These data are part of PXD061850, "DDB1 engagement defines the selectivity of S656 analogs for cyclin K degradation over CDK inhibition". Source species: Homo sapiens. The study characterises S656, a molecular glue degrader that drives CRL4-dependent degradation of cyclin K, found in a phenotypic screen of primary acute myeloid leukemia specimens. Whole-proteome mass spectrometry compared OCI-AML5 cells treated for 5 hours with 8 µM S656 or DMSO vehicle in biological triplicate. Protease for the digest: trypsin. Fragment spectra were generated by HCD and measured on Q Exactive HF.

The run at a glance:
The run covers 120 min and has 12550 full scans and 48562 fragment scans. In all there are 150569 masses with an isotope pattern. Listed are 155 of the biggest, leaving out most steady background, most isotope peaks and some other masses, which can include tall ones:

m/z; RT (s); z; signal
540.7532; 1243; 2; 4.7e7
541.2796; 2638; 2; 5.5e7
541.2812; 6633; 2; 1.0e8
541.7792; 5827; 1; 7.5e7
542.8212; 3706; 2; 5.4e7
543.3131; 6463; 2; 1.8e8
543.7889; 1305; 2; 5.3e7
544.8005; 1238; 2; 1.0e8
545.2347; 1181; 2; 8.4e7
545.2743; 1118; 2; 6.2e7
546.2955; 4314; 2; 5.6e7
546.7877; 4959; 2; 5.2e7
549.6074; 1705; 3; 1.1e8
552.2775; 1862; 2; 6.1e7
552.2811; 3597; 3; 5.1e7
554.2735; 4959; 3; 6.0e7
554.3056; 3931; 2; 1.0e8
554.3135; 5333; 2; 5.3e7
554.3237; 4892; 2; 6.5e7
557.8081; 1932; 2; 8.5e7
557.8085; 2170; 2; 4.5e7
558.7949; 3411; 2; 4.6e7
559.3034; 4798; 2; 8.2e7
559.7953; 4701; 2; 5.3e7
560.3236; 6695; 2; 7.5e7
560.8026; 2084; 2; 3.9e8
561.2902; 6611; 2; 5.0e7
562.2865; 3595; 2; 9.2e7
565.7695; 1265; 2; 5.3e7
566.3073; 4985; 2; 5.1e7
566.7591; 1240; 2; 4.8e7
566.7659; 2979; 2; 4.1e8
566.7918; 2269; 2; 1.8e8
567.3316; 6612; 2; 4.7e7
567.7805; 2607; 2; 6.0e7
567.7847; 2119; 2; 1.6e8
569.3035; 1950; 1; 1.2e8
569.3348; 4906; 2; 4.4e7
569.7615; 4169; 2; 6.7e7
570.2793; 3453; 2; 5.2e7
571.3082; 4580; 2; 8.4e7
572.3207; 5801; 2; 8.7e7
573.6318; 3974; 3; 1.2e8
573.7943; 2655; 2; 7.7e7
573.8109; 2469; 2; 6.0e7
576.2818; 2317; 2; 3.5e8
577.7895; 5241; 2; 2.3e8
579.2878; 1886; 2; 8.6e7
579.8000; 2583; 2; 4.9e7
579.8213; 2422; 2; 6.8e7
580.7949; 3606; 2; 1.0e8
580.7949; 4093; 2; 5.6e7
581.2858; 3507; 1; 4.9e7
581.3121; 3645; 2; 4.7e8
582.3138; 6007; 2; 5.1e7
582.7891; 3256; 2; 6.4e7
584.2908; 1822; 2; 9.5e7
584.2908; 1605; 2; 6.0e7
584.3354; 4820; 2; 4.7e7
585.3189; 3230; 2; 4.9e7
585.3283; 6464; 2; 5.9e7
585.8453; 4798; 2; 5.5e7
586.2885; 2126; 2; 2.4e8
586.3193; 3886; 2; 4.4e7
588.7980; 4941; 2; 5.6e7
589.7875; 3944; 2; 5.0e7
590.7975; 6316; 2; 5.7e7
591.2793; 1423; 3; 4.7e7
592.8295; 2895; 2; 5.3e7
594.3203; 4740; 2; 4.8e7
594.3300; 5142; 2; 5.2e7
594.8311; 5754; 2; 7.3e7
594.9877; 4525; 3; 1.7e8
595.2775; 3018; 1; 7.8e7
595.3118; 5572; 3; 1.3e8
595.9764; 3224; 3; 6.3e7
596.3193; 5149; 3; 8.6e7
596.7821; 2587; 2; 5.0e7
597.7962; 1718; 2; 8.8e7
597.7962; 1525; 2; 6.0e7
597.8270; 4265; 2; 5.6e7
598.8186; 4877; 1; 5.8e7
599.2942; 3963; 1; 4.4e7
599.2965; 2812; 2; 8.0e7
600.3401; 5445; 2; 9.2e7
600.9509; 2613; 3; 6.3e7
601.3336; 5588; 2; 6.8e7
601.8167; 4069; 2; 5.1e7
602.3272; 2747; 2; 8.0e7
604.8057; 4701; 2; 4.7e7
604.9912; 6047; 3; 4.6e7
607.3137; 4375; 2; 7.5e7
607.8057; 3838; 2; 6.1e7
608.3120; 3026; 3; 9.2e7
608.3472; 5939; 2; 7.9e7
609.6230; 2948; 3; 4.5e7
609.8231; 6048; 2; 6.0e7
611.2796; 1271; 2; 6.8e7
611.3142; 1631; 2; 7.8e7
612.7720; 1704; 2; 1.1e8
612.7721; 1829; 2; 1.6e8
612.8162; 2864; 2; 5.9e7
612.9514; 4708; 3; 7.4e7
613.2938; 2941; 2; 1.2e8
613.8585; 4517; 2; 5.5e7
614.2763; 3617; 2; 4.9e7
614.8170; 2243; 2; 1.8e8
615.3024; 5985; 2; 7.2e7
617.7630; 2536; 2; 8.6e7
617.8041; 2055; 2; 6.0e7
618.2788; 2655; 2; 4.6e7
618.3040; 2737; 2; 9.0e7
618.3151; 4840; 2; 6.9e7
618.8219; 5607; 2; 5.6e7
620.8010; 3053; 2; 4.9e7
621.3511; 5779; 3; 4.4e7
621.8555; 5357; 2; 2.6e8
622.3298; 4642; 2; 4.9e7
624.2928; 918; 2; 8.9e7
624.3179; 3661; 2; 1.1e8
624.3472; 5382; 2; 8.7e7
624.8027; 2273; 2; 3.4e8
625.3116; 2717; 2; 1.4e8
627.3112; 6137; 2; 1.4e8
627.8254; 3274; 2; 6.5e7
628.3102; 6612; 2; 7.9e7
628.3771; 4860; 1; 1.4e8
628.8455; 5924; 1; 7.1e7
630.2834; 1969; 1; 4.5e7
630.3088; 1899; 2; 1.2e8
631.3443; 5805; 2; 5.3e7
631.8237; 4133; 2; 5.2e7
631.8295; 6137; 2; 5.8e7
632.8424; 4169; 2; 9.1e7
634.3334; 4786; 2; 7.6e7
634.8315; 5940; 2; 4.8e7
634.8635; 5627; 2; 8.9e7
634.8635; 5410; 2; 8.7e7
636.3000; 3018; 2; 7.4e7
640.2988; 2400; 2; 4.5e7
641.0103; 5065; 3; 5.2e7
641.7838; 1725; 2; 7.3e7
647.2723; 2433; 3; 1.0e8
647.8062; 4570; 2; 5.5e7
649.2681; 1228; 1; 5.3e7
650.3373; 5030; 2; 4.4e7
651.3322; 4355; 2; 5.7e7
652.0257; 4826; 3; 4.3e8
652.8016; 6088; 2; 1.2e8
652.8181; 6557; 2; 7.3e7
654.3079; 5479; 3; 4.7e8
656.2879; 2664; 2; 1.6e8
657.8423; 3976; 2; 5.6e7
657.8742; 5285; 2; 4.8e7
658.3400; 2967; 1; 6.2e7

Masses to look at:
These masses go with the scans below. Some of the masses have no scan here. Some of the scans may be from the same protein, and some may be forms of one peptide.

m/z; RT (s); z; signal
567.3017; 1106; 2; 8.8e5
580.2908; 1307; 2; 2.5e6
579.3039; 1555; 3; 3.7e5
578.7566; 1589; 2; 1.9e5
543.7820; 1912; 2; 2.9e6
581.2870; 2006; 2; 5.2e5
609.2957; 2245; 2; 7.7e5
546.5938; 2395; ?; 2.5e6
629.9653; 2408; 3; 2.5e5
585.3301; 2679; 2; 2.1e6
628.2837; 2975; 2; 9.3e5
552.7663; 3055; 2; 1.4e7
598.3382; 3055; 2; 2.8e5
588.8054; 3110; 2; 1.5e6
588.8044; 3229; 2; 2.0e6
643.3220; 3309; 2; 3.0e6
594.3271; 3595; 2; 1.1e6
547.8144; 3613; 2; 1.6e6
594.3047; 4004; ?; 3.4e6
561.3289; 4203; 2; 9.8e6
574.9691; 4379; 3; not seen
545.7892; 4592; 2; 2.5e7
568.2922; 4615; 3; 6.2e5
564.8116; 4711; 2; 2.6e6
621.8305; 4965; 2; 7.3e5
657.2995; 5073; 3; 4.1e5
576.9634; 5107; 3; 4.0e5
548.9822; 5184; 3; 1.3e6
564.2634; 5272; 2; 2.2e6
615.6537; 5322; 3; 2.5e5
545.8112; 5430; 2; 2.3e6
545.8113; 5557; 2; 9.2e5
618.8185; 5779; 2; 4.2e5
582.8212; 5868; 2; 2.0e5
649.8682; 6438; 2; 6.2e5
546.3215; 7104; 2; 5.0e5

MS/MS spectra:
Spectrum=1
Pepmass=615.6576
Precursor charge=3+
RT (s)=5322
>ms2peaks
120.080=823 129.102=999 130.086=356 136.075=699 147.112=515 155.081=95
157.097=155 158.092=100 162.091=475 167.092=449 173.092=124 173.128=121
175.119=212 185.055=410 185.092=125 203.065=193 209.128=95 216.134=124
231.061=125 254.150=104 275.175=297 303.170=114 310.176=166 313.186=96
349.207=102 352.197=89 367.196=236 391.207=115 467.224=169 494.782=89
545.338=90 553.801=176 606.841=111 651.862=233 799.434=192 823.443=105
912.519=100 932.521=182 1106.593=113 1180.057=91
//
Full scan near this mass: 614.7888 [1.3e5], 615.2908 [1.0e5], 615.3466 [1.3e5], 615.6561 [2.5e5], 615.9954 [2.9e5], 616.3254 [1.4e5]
Likeliest peptide: DDPSKPVH(cam)LTAFLGYK
How sure: 90%
Peak annotations: 147.112 y1, 310.176 y2, 367.196 y3, 799.434 y7, 912.519 y8, 1106.593 y9, 553.801 y9(2+), 651.862 y11(2+), 231.061 b2, 467.224 b8(2+), 129.102 y1-H2O, 130.086 y1-NH3, 203.065 a2, 155.081 int. TA-H2O, 157.097 int. PS-CO, 173.092 int. TA, 185.092 int. PS, 216.134 int. SK, 313.186 int. PSK, 391.207 int. PVH(cam), 120.080 F immonium, 136.075 Y immonium

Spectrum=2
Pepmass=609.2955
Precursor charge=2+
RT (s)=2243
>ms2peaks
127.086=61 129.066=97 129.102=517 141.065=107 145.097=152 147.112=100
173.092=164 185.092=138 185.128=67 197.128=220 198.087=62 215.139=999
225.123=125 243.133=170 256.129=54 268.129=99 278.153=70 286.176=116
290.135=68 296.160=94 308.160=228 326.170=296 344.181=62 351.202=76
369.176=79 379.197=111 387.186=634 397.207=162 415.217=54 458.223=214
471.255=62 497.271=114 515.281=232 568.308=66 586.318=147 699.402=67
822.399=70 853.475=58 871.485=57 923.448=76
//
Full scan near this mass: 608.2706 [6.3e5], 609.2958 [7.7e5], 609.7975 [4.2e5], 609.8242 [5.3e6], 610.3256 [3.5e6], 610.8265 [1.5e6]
Likeliest peptide: (+26)-GGGPTSSEQIMK
How sure: 35%
Other contenders: none of these, 65%
Peak annotations: 147.112 y1, 278.153 y2, 822.399 y7, 923.448 y8, 141.065 b2, 198.087 b3, 129.102 y1-H2O

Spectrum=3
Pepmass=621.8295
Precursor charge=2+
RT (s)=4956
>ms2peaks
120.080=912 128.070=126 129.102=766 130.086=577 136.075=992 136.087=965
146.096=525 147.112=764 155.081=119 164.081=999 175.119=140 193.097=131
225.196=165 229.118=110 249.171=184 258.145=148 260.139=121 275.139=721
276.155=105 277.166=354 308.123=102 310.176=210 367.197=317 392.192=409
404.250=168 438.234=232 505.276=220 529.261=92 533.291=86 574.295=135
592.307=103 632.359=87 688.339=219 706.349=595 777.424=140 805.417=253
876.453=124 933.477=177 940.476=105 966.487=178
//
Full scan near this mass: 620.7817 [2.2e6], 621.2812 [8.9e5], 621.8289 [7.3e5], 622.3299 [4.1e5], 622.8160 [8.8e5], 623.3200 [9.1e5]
Likeliest peptide: (+26)-HLDLSNVAGYK
How sure: 85%
Other contenders: none of these, 15%
Peak annotations: 147.112 y1, 310.176 y2, 367.197 y3, 438.234 y4, 966.487 y9, 164.081 b1, 277.166 b2, 392.192 b3, 505.276 b4, 592.307 b5, 706.349 b6, 805.417 b7, 876.453 b8, 933.477 b9, 129.102 y1-H2O, 130.086 y1-NH3, 574.295 b5-H2O, 688.339 b6-H2O, 136.087 a1, 249.171 a2, 777.424 a7, 229.118 int. LD, 136.075 Y immonium

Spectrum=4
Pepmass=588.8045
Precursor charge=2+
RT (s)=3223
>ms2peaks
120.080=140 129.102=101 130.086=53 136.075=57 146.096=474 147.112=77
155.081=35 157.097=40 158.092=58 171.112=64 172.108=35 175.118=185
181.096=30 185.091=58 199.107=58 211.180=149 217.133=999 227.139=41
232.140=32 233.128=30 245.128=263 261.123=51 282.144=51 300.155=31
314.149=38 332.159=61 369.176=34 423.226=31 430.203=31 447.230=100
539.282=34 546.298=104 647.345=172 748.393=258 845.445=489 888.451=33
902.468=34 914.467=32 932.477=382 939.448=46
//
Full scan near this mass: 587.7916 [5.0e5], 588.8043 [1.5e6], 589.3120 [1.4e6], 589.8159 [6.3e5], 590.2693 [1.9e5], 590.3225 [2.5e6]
Likeliest peptide: (+26)-AFSPTTVNTGR
How sure: 75%
Other contenders: none of these, 25%
Peak annotations: 175.118 y1, 232.140 y2, 447.230 y4, 546.298 y5, 647.345 y6, 748.393 y7, 845.445 y8, 423.226 y8(2+), 932.477 y9, 245.128 b2, 332.159 b3, 158.092 y1-NH3, 430.203 y4-NH3, 914.467 y9-H2O, 314.149 b3-H2O, 217.133 a2, 157.097 int. SP-CO, 171.112 int. PT-CO, 181.096 int. PT-H2O, 185.091 int. SP, 199.107 int. PT, 282.144 int. PTT-H2O, 300.155 int. PTT, 120.080 F immonium

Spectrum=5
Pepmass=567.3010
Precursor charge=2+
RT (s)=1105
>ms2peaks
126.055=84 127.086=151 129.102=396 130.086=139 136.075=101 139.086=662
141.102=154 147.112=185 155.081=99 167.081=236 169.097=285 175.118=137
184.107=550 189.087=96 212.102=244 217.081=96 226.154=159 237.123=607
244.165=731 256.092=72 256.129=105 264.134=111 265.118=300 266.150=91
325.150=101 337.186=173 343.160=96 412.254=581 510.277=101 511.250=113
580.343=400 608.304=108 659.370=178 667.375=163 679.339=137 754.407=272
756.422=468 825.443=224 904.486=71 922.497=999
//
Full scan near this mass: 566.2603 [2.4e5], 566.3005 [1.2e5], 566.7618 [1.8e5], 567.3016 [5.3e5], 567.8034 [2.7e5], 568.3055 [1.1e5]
Likeliest peptide: (cam)-GPPASSPAPAPK
How sure: 85%
Other contenders: none of these, 15%
Peak annotations: 147.112 y1, 244.165 y2, 412.254 y4, 580.343 y6, 667.375 y7, 754.407 y8, 825.443 y9, 922.497 y10, 510.277 y11(2+), 212.102 b2, 129.102 y1-H2O, 130.086 y1-NH3, 226.154 y2-H2O, 904.486 y10-H2O, 184.107 a2, 141.102 int. PA-CO, 169.097 int. PA, 256.129 int. PAS, 266.150 int. PPA, 337.186 int. PAPA, 343.160 int. PASS, 511.250 int. PASSPA

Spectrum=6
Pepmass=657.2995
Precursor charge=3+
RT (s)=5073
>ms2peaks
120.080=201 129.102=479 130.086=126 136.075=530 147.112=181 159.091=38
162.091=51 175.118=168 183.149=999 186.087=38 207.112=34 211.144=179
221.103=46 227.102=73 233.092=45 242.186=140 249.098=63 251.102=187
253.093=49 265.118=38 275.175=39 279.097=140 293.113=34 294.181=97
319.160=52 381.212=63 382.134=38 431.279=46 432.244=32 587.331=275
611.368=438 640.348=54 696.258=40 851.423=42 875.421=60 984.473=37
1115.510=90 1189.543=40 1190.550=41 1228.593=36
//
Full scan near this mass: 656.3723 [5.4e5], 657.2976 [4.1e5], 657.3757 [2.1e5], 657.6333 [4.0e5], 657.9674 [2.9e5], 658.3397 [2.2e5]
Likeliest peptide: (+26)-ALYDYEGQEHDELSFK
How sure: 40%
Other contenders: none of these, 60%
Peak annotations: 147.112 y1, 294.181 y2, 381.212 y3, 875.421 y7, 1189.543 y10, 211.144 b2, 129.102 y1-H2O, 130.086 y1-NH3, 183.149 a2, 186.087 int. GQ, 251.102 int. YD-CO, 253.093 int. HD, 265.118 int. YE-CO, 279.097 int. YD, 293.113 int. YE, 382.134 int. EHD, 120.080 F immonium, 136.075 Y immonium, 1190.550 y10 13C

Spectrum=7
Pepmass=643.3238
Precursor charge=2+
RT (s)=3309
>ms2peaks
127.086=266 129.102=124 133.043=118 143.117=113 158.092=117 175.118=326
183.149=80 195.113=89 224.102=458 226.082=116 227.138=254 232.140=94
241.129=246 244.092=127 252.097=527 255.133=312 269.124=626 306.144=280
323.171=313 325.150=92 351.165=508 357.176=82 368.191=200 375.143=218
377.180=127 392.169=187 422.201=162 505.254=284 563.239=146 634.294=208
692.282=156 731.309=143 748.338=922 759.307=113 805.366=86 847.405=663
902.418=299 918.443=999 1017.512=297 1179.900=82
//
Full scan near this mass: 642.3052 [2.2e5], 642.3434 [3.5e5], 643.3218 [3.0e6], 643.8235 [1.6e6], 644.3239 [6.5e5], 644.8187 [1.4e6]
Likeliest peptide: (+26)-QNVAVNELC(cam)GR
How sure: 75%
Other contenders: none of these, 25%
Peak annotations: 175.118 y1, 232.140 y2, 392.169 y3, 505.254 y4, 634.294 y5, 748.338 y6, 847.405 y7, 918.443 y8, 1017.512 y9, 269.124 b2, 368.191 b3, 158.092 y1-NH3, 375.143 y3-NH3, 731.309 y6-NH3, 252.097 b2-NH3, 351.165 b3-NH3, 422.201 b4-NH3, 127.086 a1, 241.129 a2, 226.082 int. NE-H2O, 244.092 int. NE, 357.176 int. NEL, 133.043 C(cam) immonium

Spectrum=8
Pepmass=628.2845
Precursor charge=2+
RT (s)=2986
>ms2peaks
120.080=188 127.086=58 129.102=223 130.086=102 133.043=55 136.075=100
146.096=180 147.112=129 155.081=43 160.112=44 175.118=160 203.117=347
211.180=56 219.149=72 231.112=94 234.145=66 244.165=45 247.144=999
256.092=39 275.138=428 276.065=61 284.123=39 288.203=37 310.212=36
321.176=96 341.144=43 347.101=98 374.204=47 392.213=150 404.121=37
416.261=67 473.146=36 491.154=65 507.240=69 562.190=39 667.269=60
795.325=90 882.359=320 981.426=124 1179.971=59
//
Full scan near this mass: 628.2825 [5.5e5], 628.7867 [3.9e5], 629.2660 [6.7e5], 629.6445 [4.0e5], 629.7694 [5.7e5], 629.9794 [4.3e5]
Likeliest peptide: (+26)-TFVSGAC(cam)DASSK
How sure: 80%
Other contenders: none of these, 20%
Peak annotations: 147.112 y1, 234.145 y2, 321.176 y3, 392.213 y4, 507.240 y5, 667.269 y6, 795.325 y8, 882.359 y9, 981.426 y10, 275.138 b2, 374.204 b3, 129.102 y1-H2O, 130.086 y1-NH3, 247.144 a2, 276.065 int. C(cam)D, 347.101 int. AC(cam)D, 404.121 int. GAC(cam)D, 120.080 F immonium, 133.043 C(cam) immonium

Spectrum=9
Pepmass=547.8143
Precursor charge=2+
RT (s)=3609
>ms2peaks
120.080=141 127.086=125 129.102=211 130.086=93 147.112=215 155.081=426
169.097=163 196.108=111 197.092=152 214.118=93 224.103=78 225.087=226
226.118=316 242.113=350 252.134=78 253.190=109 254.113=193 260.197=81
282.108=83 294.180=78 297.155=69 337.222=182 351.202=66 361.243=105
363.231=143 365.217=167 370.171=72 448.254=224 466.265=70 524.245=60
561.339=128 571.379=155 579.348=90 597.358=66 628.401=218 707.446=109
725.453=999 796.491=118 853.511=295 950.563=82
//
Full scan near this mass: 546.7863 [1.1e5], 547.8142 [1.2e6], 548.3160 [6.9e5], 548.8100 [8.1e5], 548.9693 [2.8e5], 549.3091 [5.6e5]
Likeliest peptide: (cam)-SPGAPGPLTLK
How sure: 85%
Other contenders: none of these, 15%
Peak annotations: 147.112 y1, 260.197 y2, 361.243 y3, 571.379 y5, 628.401 y6, 725.453 y7, 363.231 y7(2+), 796.491 y8, 853.511 y9, 950.563 y10, 242.113 b2, 370.171 b4, 524.245 b6, 129.102 y1-H2O, 130.086 y1-NH3, 707.446 y7-H2O, 224.103 b2-H2O, 214.118 a2, 127.086 int. PG-CO, 155.081 int. PG, 169.097 int. AP, 226.118 int. PGA, 252.134 int. PGP, 365.217 int. PGPL, 466.265 int. PGPLT, 579.348 int. PGPLTL

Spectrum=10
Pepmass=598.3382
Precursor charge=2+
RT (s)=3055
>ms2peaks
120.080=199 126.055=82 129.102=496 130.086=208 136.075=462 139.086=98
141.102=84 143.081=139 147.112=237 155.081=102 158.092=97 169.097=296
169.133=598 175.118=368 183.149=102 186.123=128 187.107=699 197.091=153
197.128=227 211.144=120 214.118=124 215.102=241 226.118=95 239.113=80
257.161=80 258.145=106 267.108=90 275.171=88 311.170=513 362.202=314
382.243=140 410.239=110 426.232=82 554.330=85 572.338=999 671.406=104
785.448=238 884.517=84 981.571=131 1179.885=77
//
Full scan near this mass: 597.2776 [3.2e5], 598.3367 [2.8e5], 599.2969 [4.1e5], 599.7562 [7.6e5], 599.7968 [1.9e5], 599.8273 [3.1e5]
Likeliest peptide: (+26)-STPVNVPISQK
How sure: 85%
Other contenders: none of these, 15%
Peak annotations: 147.112 y1, 275.171 y2, 362.202 y3, 572.338 y5, 671.406 y6, 785.448 y7, 884.517 y8, 981.571 y9, 215.102 b2, 129.102 y1-H2O, 130.086 y1-NH3, 257.161 y2-H2O, 258.145 y2-NH3, 554.330 y5-H2O, 197.091 b2-H2O, 187.107 a2, 169.133 int. PV-CO, 183.149 int. PI-CO, 186.123 int. VN-CO, 197.128 int. PV, 211.144 int. PI, 214.118 int. VN, 311.170 int. PVN, 410.239 int. PVNV, 426.232 int. PISQ

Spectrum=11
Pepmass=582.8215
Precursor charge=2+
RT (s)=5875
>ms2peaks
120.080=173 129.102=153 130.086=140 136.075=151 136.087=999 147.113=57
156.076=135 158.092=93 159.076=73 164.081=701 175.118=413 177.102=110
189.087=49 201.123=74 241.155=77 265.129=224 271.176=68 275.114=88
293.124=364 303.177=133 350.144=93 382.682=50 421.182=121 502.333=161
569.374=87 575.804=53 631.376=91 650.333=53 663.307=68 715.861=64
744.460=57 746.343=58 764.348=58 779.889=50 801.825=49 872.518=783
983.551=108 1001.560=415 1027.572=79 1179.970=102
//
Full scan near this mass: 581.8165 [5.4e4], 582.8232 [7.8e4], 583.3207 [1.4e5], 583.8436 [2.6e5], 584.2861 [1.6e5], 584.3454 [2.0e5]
Likeliest peptide: (+26)-HEGALETLLR
How sure: 85%
Other contenders: none of these, 15%
Peak annotations: 175.118 y1, 502.333 y4, 631.376 y5, 744.460 y6, 872.518 y8, 1001.560 y9, 164.081 b1, 293.124 b2, 350.144 b3, 421.182 b4, 663.307 b6, 764.348 b7, 382.682 b7(2+), 158.092 y1-NH3, 271.176 y2-NH3, 983.551 y9-H2O, 275.114 b2-H2O, 746.343 b7-H2O, 136.087 a1, 265.129 a2

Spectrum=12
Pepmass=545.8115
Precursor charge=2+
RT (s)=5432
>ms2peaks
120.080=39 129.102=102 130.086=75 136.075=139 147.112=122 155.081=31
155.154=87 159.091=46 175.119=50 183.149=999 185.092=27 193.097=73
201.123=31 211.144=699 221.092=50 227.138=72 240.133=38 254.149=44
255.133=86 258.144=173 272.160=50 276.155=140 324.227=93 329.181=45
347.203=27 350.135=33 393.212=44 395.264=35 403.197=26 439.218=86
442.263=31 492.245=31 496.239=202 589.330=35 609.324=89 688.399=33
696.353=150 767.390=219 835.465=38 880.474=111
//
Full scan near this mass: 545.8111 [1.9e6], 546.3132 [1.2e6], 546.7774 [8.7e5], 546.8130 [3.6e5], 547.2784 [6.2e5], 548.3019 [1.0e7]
Likeliest peptide: (+26)-LALASLGYEK
How sure: 85%
Other contenders: none of these, 15%
Peak annotations: 147.112 y1, 276.155 y2, 439.218 y3, 496.239 y4, 609.324 y5, 696.353 y6, 767.390 y7, 880.474 y8, 211.144 b2, 324.227 b3, 395.264 b4, 129.102 y1-H2O, 130.086 y1-NH3, 258.144 y2-H2O, 183.149 a2, 193.097 int. GY-CO, 201.123 int. SL, 221.092 int. GY, 254.149 int. LAS-H2O, 272.160 int. LAS, 329.181 int. ASLG, 350.135 int. GYE, 136.075 Y immonium

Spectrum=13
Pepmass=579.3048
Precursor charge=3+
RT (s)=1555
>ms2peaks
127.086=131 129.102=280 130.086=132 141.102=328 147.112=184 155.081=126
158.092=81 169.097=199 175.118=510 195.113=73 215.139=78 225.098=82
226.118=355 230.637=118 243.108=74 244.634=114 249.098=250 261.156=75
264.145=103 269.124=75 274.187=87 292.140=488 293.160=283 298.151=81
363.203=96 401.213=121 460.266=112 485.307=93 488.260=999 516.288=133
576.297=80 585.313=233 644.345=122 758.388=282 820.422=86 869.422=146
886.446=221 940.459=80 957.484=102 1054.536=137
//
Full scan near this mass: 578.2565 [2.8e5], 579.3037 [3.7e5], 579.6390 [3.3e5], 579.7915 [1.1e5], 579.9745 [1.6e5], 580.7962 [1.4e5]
Likeliest peptide: (+26)-QHPVPPPAQNQNQVR
How sure: 90%
Peak annotations: 175.118 y1, 274.187 y2, 516.288 y4, 644.345 y5, 758.388 y6, 886.446 y7, 957.484 y8, 1054.536 y9, 576.297 y10(2+), 155.081 b1, 292.140 b2, 488.260 b4, 244.634 b4(2+), 585.313 b5, 293.160 b5(2+), 158.092 y1-NH3, 869.422 y7-NH3, 940.459 y8-NH3, 127.086 a1, 264.145 a2, 460.266 a4, 141.102 int. PA-CO, 169.097 int. PA, 195.113 int. PP, 243.108 int. QN, 363.203 int. PPPA

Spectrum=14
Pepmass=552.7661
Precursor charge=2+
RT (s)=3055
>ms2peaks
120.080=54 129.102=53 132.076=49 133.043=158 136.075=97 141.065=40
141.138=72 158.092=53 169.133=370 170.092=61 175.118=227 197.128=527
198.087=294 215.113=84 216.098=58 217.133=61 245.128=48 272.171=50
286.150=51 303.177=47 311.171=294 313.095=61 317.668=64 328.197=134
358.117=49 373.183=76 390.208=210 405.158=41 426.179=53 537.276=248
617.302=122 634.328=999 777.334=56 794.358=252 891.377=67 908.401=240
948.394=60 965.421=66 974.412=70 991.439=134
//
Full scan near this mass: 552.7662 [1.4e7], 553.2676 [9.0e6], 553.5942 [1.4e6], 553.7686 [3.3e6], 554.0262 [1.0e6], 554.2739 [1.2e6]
Likeliest peptide: (+26)-IGNC(cam)PFSQR
How sure: 85%
Other contenders: none of these, 15%
Peak annotations: 175.118 y1, 303.177 y2, 390.208 y3, 537.276 y4, 634.328 y5, 317.668 y5(2+), 794.358 y6, 908.401 y7, 965.421 y8, 197.128 b2, 311.171 b3, 158.092 y1-NH3, 286.150 y2-NH3, 373.183 y3-NH3, 617.302 y5-NH3, 777.334 y6-NH3, 891.377 y7-NH3, 948.394 y8-NH3, 169.133 a2, 198.087 int. SQ-H2O, 216.098 int. SQ, 217.133 int. PF-CO, 245.128 int. PF, 405.158 int. C(cam)PF, 120.080 F immonium, 133.043 C(cam) immonium

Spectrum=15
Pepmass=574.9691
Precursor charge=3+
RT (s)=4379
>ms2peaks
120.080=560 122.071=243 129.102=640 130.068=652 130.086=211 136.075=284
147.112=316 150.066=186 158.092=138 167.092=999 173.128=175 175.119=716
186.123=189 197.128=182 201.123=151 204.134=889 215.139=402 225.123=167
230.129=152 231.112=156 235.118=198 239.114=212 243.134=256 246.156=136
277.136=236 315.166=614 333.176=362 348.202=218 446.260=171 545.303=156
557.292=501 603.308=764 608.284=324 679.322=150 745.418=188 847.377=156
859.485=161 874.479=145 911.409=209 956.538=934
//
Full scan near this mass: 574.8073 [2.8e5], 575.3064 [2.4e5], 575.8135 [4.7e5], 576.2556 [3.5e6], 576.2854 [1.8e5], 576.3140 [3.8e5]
Likeliest peptide: (+26)-AHLMEIQVNGGTVAEK
How sure: 40%
Other contenders: none of these, 60%
Peak annotations: 147.112 y1, 446.260 y4, 235.118 b2, 348.202 b3, 608.284 b5, 129.102 y1-H2O, 130.086 y1-NH3, 130.068 y2-NH3(2+)

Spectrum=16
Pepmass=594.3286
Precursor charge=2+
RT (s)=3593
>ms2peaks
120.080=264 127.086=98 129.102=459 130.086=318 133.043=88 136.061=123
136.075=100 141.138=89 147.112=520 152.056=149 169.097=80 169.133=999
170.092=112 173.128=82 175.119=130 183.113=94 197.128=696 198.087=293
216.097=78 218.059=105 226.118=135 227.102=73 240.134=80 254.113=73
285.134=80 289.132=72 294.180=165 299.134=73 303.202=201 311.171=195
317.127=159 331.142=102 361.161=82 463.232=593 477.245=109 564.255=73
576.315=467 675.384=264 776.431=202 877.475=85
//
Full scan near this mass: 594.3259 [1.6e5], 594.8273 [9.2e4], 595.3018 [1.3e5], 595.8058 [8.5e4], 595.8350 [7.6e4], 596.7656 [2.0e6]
Likeliest peptide: (+26)-LGNTTVIC(cam)GVK
How sure: 85%
Other contenders: none of these, 15%
Peak annotations: 147.112 y1, 303.202 y3, 463.232 y4, 576.315 y5, 675.384 y6, 776.431 y7, 877.475 y8, 197.128 b2, 311.171 b3, 129.102 y1-H2O, 130.086 y1-NH3, 169.133 a2, 198.087 int. NT-H2O, 216.097 int. NT, 218.059 int. C(cam)G, 317.127 int. C(cam)GV, 331.142 int. IC(cam)G, 133.043 C(cam) immonium

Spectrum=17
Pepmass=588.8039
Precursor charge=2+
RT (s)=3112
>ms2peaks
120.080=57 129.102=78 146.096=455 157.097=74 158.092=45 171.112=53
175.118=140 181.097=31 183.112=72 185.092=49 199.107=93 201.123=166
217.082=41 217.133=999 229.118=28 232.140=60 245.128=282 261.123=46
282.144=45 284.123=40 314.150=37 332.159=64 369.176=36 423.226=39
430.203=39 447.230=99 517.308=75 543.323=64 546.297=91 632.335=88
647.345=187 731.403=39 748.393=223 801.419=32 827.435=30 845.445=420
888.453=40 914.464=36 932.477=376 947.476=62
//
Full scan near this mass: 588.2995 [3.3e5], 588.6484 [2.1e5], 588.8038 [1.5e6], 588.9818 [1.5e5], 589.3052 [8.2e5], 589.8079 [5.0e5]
Likeliest peptide: (+26)-AFSPTTVNTGR
How sure: 75%
Other contenders: none of these, 25%
Peak annotations: 175.118 y1, 232.140 y2, 447.230 y4, 546.297 y5, 647.345 y6, 748.393 y7, 845.445 y8, 423.226 y8(2+), 932.477 y9, 245.128 b2, 332.159 b3, 158.092 y1-NH3, 430.203 y4-NH3, 827.435 y8-H2O, 914.464 y9-H2O, 314.150 b3-H2O, 217.133 a2, 157.097 int. SP-CO, 171.112 int. PT-CO, 181.097 int. PT-H2O, 183.112 int. TV-H2O, 185.092 int. SP, 199.107 int. PT, 201.123 int. TV, 120.080 F immonium

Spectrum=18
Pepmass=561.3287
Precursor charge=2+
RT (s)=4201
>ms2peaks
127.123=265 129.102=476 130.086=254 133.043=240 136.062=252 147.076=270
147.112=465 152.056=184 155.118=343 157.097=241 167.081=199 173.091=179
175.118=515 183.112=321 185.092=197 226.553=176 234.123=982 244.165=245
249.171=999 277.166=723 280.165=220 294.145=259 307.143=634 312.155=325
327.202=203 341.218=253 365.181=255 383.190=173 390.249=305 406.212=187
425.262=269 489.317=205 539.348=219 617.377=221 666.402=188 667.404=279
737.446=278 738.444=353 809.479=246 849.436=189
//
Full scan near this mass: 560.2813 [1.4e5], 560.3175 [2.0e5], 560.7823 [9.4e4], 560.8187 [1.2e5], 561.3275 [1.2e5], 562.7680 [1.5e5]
Likeliest peptide: (+26)-LHIVQVVC(cam)K
How sure: 85%
Other contenders: none of these, 15%
Peak annotations: 147.112 y1, 307.143 y2, 406.212 y3, 277.166 b2, 390.249 b3, 489.317 b4, 617.377 b5, 129.102 y1-H2O, 130.086 y1-NH3, 249.171 a2, 327.202 int. VQV, 341.218 int. IVQ, 133.043 C(cam) immonium

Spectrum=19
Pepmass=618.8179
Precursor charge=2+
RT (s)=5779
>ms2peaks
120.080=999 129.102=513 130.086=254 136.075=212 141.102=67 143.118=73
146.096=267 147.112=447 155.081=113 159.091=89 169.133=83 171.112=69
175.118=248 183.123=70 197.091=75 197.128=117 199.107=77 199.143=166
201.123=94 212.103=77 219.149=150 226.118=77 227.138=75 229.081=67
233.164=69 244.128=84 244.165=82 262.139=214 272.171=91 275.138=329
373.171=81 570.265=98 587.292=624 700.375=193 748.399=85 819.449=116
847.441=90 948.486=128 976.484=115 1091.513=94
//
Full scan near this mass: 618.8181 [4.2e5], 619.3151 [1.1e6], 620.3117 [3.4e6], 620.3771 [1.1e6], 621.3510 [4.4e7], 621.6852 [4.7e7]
Likeliest peptide: RAPFDLFENK
How sure: 80%
Other contenders: none of these, 20%
Peak annotations: 147.112 y1, 587.292 b5, 700.375 b6, 847.441 b7, 976.484 b8, 129.102 y1-H2O, 130.086 y1-NH3, 244.128 y2-NH3, 373.171 y3-NH3, 570.265 b5-NH3, 819.449 a7, 948.486 a8, 120.080 F immonium

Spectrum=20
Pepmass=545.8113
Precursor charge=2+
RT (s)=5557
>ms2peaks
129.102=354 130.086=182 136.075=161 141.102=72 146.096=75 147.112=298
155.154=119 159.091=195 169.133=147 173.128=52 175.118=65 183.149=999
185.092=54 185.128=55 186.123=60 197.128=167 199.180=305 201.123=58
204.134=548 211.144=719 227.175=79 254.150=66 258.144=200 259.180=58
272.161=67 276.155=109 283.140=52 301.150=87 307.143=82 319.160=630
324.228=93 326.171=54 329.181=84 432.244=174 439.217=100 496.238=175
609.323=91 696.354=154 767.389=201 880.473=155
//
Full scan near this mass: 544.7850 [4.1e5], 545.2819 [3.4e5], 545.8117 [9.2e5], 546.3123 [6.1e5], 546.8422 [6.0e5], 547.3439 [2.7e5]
The same precursor as scan 12, but 2 min later. Shared peaks include that scan's y1, y2, y3, y4, y5, y6, y7 and y8.
Likeliest peptide: (+26)-LALASLGYEK
How sure: 85%
Other contenders: none of these, 15%
Peak annotations: 147.112 y1, 276.155 y2, 439.217 y3, 496.238 y4, 609.323 y5, 696.354 y6, 767.389 y7, 880.473 y8, 211.144 b2, 324.228 b3, 129.102 y1-H2O, 130.086 y1-NH3, 258.144 y2-H2O, 183.149 a2, 173.128 int. SL-CO, 185.128 int. AL, 201.123 int. SL, 254.150 int. LAS-H2O, 272.161 int. LAS, 329.181 int. ASLG, 136.075 Y immonium

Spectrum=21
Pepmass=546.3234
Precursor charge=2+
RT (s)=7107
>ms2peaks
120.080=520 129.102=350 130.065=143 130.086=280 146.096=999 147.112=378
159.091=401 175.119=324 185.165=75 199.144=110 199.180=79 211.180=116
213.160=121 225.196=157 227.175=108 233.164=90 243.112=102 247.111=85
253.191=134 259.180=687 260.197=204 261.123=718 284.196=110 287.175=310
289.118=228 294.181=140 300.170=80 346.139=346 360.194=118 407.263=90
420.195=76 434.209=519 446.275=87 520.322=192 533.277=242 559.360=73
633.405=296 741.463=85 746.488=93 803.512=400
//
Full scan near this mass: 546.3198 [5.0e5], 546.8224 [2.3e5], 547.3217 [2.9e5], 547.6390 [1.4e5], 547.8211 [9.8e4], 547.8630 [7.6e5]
Likeliest peptide: (+26)-LFM(ox)VLWLK
How sure: 90%
Peak annotations: 147.112 y1, 260.197 y2, 446.275 y3, 559.360 y4, 287.175 b2, 434.209 b3, 533.277 b4, 129.102 y1-H2O, 130.086 y1-NH3, 741.463 y6-CH4SO, 259.180 a2, 360.194 int. M(ox)VL, 120.080 F immonium, 159.091 W immonium

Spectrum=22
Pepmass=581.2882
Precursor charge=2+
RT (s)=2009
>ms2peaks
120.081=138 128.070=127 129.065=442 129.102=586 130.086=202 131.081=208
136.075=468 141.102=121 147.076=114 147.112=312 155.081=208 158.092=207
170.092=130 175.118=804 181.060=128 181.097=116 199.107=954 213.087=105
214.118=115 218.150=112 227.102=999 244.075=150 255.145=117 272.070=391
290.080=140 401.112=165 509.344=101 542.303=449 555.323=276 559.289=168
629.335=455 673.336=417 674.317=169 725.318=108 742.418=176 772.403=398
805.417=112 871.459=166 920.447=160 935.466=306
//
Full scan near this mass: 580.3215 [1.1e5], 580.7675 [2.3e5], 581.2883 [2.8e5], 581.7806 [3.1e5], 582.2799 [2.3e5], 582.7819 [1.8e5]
Likeliest peptide: (+26)-EAYVNANQAR
How sure: 85%
Other contenders: none of these, 15%
Peak annotations: 175.118 y1, 559.289 y5, 673.336 y6, 772.403 y7, 935.466 y8, 227.102 b2, 674.317 b6, 158.092 y1-NH3, 128.070 a1, 199.107 a2, 214.118 int. VN, 136.075 Y immonium

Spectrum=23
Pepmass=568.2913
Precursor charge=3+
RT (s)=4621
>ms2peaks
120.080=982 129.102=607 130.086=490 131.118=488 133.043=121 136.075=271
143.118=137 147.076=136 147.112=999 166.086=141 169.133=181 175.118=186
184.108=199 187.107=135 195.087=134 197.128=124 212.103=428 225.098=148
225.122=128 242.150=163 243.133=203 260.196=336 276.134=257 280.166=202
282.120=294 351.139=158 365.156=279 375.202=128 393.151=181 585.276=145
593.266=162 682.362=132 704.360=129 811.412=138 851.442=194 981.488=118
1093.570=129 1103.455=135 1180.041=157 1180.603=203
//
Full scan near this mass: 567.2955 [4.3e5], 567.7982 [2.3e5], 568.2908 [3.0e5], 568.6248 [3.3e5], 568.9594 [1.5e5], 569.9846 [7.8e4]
Likeliest peptide: IQSGHSLEGC(cam)FQVIK
How sure: 90%
Peak annotations: 147.112 y1, 260.196 y2, 851.442 y7, 1093.570 y9, 1180.603 y10, 242.150 b2, 129.102 y1-H2O, 130.086 y1-NH3, 225.122 b2-NH3, 593.266 b6-NH3, 282.120 int. SGH, 375.202 int. FQV, 120.080 F immonium, 133.043 C(cam) immonium

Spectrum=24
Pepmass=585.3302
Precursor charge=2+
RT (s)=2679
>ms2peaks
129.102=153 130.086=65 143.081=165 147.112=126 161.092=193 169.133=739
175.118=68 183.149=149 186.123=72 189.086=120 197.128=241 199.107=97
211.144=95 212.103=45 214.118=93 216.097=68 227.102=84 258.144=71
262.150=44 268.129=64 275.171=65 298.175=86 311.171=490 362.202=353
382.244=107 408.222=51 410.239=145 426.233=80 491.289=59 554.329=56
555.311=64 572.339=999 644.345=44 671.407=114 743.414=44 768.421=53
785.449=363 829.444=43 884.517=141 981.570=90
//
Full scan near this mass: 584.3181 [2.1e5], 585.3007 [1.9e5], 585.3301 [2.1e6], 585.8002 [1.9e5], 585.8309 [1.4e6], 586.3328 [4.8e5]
Compared with scan 10, the neutral mass is about 26.02 Da lighter. Shared peaks include that scan's y1, y2, y3, y5, y6, y7, y8 and y9. Shifted by that mass: scan 10's b2 to 189.086.
Likeliest peptide: STPVNVPISQK
How sure: 99%
Peak annotations: 147.112 y1, 275.171 y2, 362.202 y3, 572.339 y5, 671.407 y6, 785.449 y7, 884.517 y8, 981.570 y9, 491.289 y9(2+), 189.086 b2, 129.102 y1-H2O, 130.086 y1-NH3, 554.329 y5-H2O, 555.311 y5-NH3, 768.421 y7-NH3, 268.129 b3-H2O, 161.092 a2, 258.144 a3, 169.133 int. PV-CO, 183.149 int. PI-CO, 186.123 int. VN-CO, 197.128 int. PV, 199.107 int. TP, 211.144 int. PI, 214.118 int. VN, 216.097 int. SQ, 298.175 int. TPV, 311.171 int. PVN, 410.239 int. PVNV, 426.233 int. PISQ

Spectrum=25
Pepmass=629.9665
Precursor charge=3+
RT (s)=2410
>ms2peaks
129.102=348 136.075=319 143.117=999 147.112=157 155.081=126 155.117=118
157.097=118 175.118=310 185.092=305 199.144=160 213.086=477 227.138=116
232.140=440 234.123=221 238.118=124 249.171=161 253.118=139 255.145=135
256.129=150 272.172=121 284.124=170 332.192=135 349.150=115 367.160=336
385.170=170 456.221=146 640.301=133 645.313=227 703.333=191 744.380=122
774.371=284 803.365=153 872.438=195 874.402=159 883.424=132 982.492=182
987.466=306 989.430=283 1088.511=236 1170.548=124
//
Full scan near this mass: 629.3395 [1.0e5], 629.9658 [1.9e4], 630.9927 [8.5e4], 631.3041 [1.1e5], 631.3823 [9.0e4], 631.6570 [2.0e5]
Likeliest peptide: (+26)-EGATVYATGTHAQVEDGR
How sure: 90%
Peak annotations: 175.118 y1, 232.140 y2, 703.333 y6, 774.371 y7, 456.221 y8(2+), 1170.548 y11, 213.086 b2, 284.124 b3, 385.170 b4, 367.160 b4-H2O, 185.092 a2, 256.129 a3, 136.075 Y immonium

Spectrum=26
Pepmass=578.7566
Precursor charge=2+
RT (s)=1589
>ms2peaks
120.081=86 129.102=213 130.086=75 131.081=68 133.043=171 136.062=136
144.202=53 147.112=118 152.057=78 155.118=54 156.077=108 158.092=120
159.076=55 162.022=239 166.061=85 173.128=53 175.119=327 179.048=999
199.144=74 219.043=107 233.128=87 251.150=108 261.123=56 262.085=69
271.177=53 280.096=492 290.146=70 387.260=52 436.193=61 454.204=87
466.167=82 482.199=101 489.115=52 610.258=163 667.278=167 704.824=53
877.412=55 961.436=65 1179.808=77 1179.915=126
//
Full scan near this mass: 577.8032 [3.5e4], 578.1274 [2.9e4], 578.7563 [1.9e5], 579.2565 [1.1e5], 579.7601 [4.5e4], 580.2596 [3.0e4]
Likeliest peptide: GTEGHQGPLTC(cam)
How sure: 99%
Peak annotations: 179.048 y1, 280.096 y2, 159.076 b2, 482.199 b5, 610.258 b6, 667.278 b7, 877.412 b9, 262.085 y2-H2O, 961.436 b10-NH3, 131.081 a2, 454.204 a5, 133.043 C(cam) immonium

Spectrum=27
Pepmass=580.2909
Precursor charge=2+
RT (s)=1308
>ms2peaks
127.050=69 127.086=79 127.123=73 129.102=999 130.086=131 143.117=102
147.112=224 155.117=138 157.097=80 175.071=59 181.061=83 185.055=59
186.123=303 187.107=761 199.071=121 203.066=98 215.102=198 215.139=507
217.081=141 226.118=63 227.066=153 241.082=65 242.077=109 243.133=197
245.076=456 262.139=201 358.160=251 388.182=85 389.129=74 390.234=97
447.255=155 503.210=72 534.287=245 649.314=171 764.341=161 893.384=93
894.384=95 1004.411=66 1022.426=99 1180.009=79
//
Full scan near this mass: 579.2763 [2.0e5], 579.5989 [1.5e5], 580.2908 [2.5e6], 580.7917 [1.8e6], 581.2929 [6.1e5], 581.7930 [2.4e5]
Likeliest peptide: unidentified

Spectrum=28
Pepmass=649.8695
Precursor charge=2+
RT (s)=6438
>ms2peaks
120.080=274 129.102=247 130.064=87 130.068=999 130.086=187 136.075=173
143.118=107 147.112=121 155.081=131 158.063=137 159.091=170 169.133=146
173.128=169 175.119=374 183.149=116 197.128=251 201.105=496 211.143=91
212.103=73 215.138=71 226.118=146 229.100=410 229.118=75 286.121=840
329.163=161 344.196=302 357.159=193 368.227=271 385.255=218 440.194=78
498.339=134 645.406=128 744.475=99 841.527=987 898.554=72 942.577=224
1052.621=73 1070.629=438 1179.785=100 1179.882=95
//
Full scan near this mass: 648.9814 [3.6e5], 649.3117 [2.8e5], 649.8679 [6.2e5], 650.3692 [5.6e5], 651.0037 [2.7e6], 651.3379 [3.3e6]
Likeliest peptide: (+26)-MAGATPVFIPLR
How sure: 85%
Other contenders: none of these, 15%
Peak annotations: 175.119 y1, 385.255 y3, 498.339 y4, 645.406 y5, 744.475 y6, 841.527 y7, 942.577 y8, 1070.629 y10, 158.063 b1, 229.100 b2, 286.121 b3, 357.159 b4, 368.227 y3-NH3, 1052.621 y10-H2O, 440.194 b5-H2O, 130.068 a1, 201.105 a2, 329.163 a4, 169.133 int. PV-CO, 183.149 int. IP-CO, 197.128 int. PV, 211.143 int. IP, 344.196 int. PVF, 120.080 F immonium

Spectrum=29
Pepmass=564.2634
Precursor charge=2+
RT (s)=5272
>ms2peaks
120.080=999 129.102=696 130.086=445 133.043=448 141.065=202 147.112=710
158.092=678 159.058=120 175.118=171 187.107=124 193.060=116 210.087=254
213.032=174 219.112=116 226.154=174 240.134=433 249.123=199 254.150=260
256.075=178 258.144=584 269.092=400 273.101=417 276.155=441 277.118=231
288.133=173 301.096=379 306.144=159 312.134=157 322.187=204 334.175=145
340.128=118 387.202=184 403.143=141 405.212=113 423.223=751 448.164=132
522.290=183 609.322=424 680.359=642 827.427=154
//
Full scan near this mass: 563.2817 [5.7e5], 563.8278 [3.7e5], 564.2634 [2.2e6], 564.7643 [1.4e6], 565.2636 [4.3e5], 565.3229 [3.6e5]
Likeliest peptide: (+26)-NC(cam)FASVFEK
How sure: 90%
Peak annotations: 147.112 y1, 276.155 y2, 423.223 y3, 522.290 y4, 609.322 y5, 680.359 y6, 827.427 y7, 141.065 b1, 301.096 b2, 448.164 b3, 129.102 y1-H2O, 130.086 y1-NH3, 258.144 y2-H2O, 405.212 y3-H2O, 273.101 a2, 187.107 int. SV, 219.112 int. FA, 249.123 int. FE-CO, 277.118 int. FE, 288.133 int. FAS-H2O, 306.144 int. FAS, 334.175 int. SVF, 120.080 F immonium, 133.043 C(cam) immonium

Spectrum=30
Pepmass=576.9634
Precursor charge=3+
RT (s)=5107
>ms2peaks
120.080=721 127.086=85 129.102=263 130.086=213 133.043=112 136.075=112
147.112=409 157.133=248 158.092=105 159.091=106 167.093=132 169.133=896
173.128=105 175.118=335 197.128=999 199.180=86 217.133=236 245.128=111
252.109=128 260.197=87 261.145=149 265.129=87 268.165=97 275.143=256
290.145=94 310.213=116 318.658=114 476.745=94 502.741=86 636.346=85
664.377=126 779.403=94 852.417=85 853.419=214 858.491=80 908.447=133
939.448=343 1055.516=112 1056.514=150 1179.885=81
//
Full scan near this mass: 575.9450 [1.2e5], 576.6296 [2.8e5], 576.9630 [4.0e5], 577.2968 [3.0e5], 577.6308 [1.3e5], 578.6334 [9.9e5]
Likeliest peptide: (+26)-IQSGHSLEGC(cam)FQVIK
How sure: 40%
Other contenders: none of these, 60%
Peak annotations: 147.112 y1, 260.197 y2, 268.165 b2, 275.143 b5(2+), 318.658 b6(2+), 129.102 y1-H2O, 130.086 y1-NH3, 120.080 F immonium, 133.043 C(cam) immonium

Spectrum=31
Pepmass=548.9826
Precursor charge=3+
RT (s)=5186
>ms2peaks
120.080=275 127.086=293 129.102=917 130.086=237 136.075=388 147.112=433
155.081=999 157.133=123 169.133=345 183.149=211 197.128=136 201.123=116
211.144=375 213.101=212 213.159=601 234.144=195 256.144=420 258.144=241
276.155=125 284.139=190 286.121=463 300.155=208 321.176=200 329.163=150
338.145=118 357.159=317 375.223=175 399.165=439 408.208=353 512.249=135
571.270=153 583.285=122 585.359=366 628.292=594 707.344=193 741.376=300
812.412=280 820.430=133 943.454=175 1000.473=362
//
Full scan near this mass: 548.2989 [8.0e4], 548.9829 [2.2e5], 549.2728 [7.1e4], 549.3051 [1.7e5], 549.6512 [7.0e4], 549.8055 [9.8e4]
Likeliest peptide: (+26)-TLAEHQQLIPLVEK
How sure: 35%
Other contenders: none of these, 65%
Peak annotations: 147.112 y1, 276.155 y2, 375.223 y3, 585.359 y5, 129.102 y1-H2O, 130.086 y1-NH3, 258.144 y2-H2O, 213.159 a2

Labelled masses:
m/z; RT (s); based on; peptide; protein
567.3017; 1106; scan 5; (cam)-GPPASSPAPAPK; ZYX
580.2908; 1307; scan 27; unknown; -
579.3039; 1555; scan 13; (+26)-QHPVPPPAQNQNQVR; ZYX
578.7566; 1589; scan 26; GTEGHQGPLTC(cam); AAMP
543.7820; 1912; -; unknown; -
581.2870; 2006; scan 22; (+26)-EAYVNANQAR; MCMBP
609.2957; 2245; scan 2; (+26)-GGGPTSSEQIMK (only a guess); BAX, if the peptide is right
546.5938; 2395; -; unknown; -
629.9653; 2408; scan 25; (+26)-EGATVYATGTHAQVEDGR; PYCR1
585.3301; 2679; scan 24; STPVNVPISQK; PDCD6IP
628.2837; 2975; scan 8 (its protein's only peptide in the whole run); (+26)-TFVSGAC(cam)DASSK (uncertain); GNB4, if the peptide is right (rests on one peptide)
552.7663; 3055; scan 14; (+26)-IGNC(cam)PFSQR; CLIC1 (or a close relative)
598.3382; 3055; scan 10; (+26)-STPVNVPISQK; PDCD6IP
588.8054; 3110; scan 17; (+26)-AFSPTTVNTGR (uncertain); SEC61A1, if the peptide is right
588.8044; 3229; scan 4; (+26)-AFSPTTVNTGR (uncertain); SEC61A1, if the peptide is right
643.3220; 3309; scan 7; (+26)-QNVAVNELC(cam)GR (uncertain); ZYX, if the peptide is right
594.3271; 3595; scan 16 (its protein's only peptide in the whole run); (+26)-LGNTTVIC(cam)GVK; EXOSC8 (rests on one peptide)
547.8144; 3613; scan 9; (cam)-SPGAPGPLTLK; ZYX
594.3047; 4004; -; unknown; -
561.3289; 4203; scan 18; (+26)-LHIVQVVC(cam)K; CLIC1
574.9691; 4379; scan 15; (+26)-AHLMEIQVNGGTVAEK (only a guess); RPL3, if the peptide is right
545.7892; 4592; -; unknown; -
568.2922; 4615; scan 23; IQSGHSLEGC(cam)FQVIK; UBA6
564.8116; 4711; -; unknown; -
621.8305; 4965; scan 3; (+26)-HLDLSNVAGYK; PACSIN2
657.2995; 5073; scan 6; (+26)-ALYDYEGQEHDELSFK (only a guess); PACSIN2, if the peptide is right
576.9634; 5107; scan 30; (+26)-IQSGHSLEGC(cam)FQVIK (only a guess); UBA6, if the peptide is right
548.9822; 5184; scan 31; (+26)-TLAEHQQLIPLVEK (only a guess); UCHL5, if the peptide is right
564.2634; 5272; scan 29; (+26)-NC(cam)FASVFEK; ARPC2
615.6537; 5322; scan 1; DDPSKPVH(cam)LTAFLGYK; RPL3
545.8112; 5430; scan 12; (+26)-LALASLGYEK; PDCD6IP
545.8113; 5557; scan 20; (+26)-LALASLGYEK; PDCD6IP
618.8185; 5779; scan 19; RAPFDLFENK (uncertain); HSP90AB1 (or a close relative), if the peptide is right
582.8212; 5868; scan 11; (+26)-HEGALETLLR; PDCD6IP
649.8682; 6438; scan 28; (+26)-MAGATPVFIPLR; KYAT3
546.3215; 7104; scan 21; (+26)-LFM(ox)VLWLK; CLIC1

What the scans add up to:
- Scans 5, 9 and 13: 3 peptides of Zyxin (ZYX, Q15942). These scans cover residues 254-265 and 329-354 of its 572 residues. Scan 7 may belong here too.
- Scans 10, 11, 12, 20 and 24: 3 peptides of Programmed cell death 6-interacting protein (PDCD6IP, Q8WUM4). These scans cover residues 61-70, 111-120 and 340-350 of its 868 residues.
- Scans 14, 18 and 21: 3 peptides of Chloride intracellular channel protein 1 (CLIC1, O00299). These scans cover residues 21-37 and 184-192 of its 241 residues. 1 of the peptides could also come from a close relative.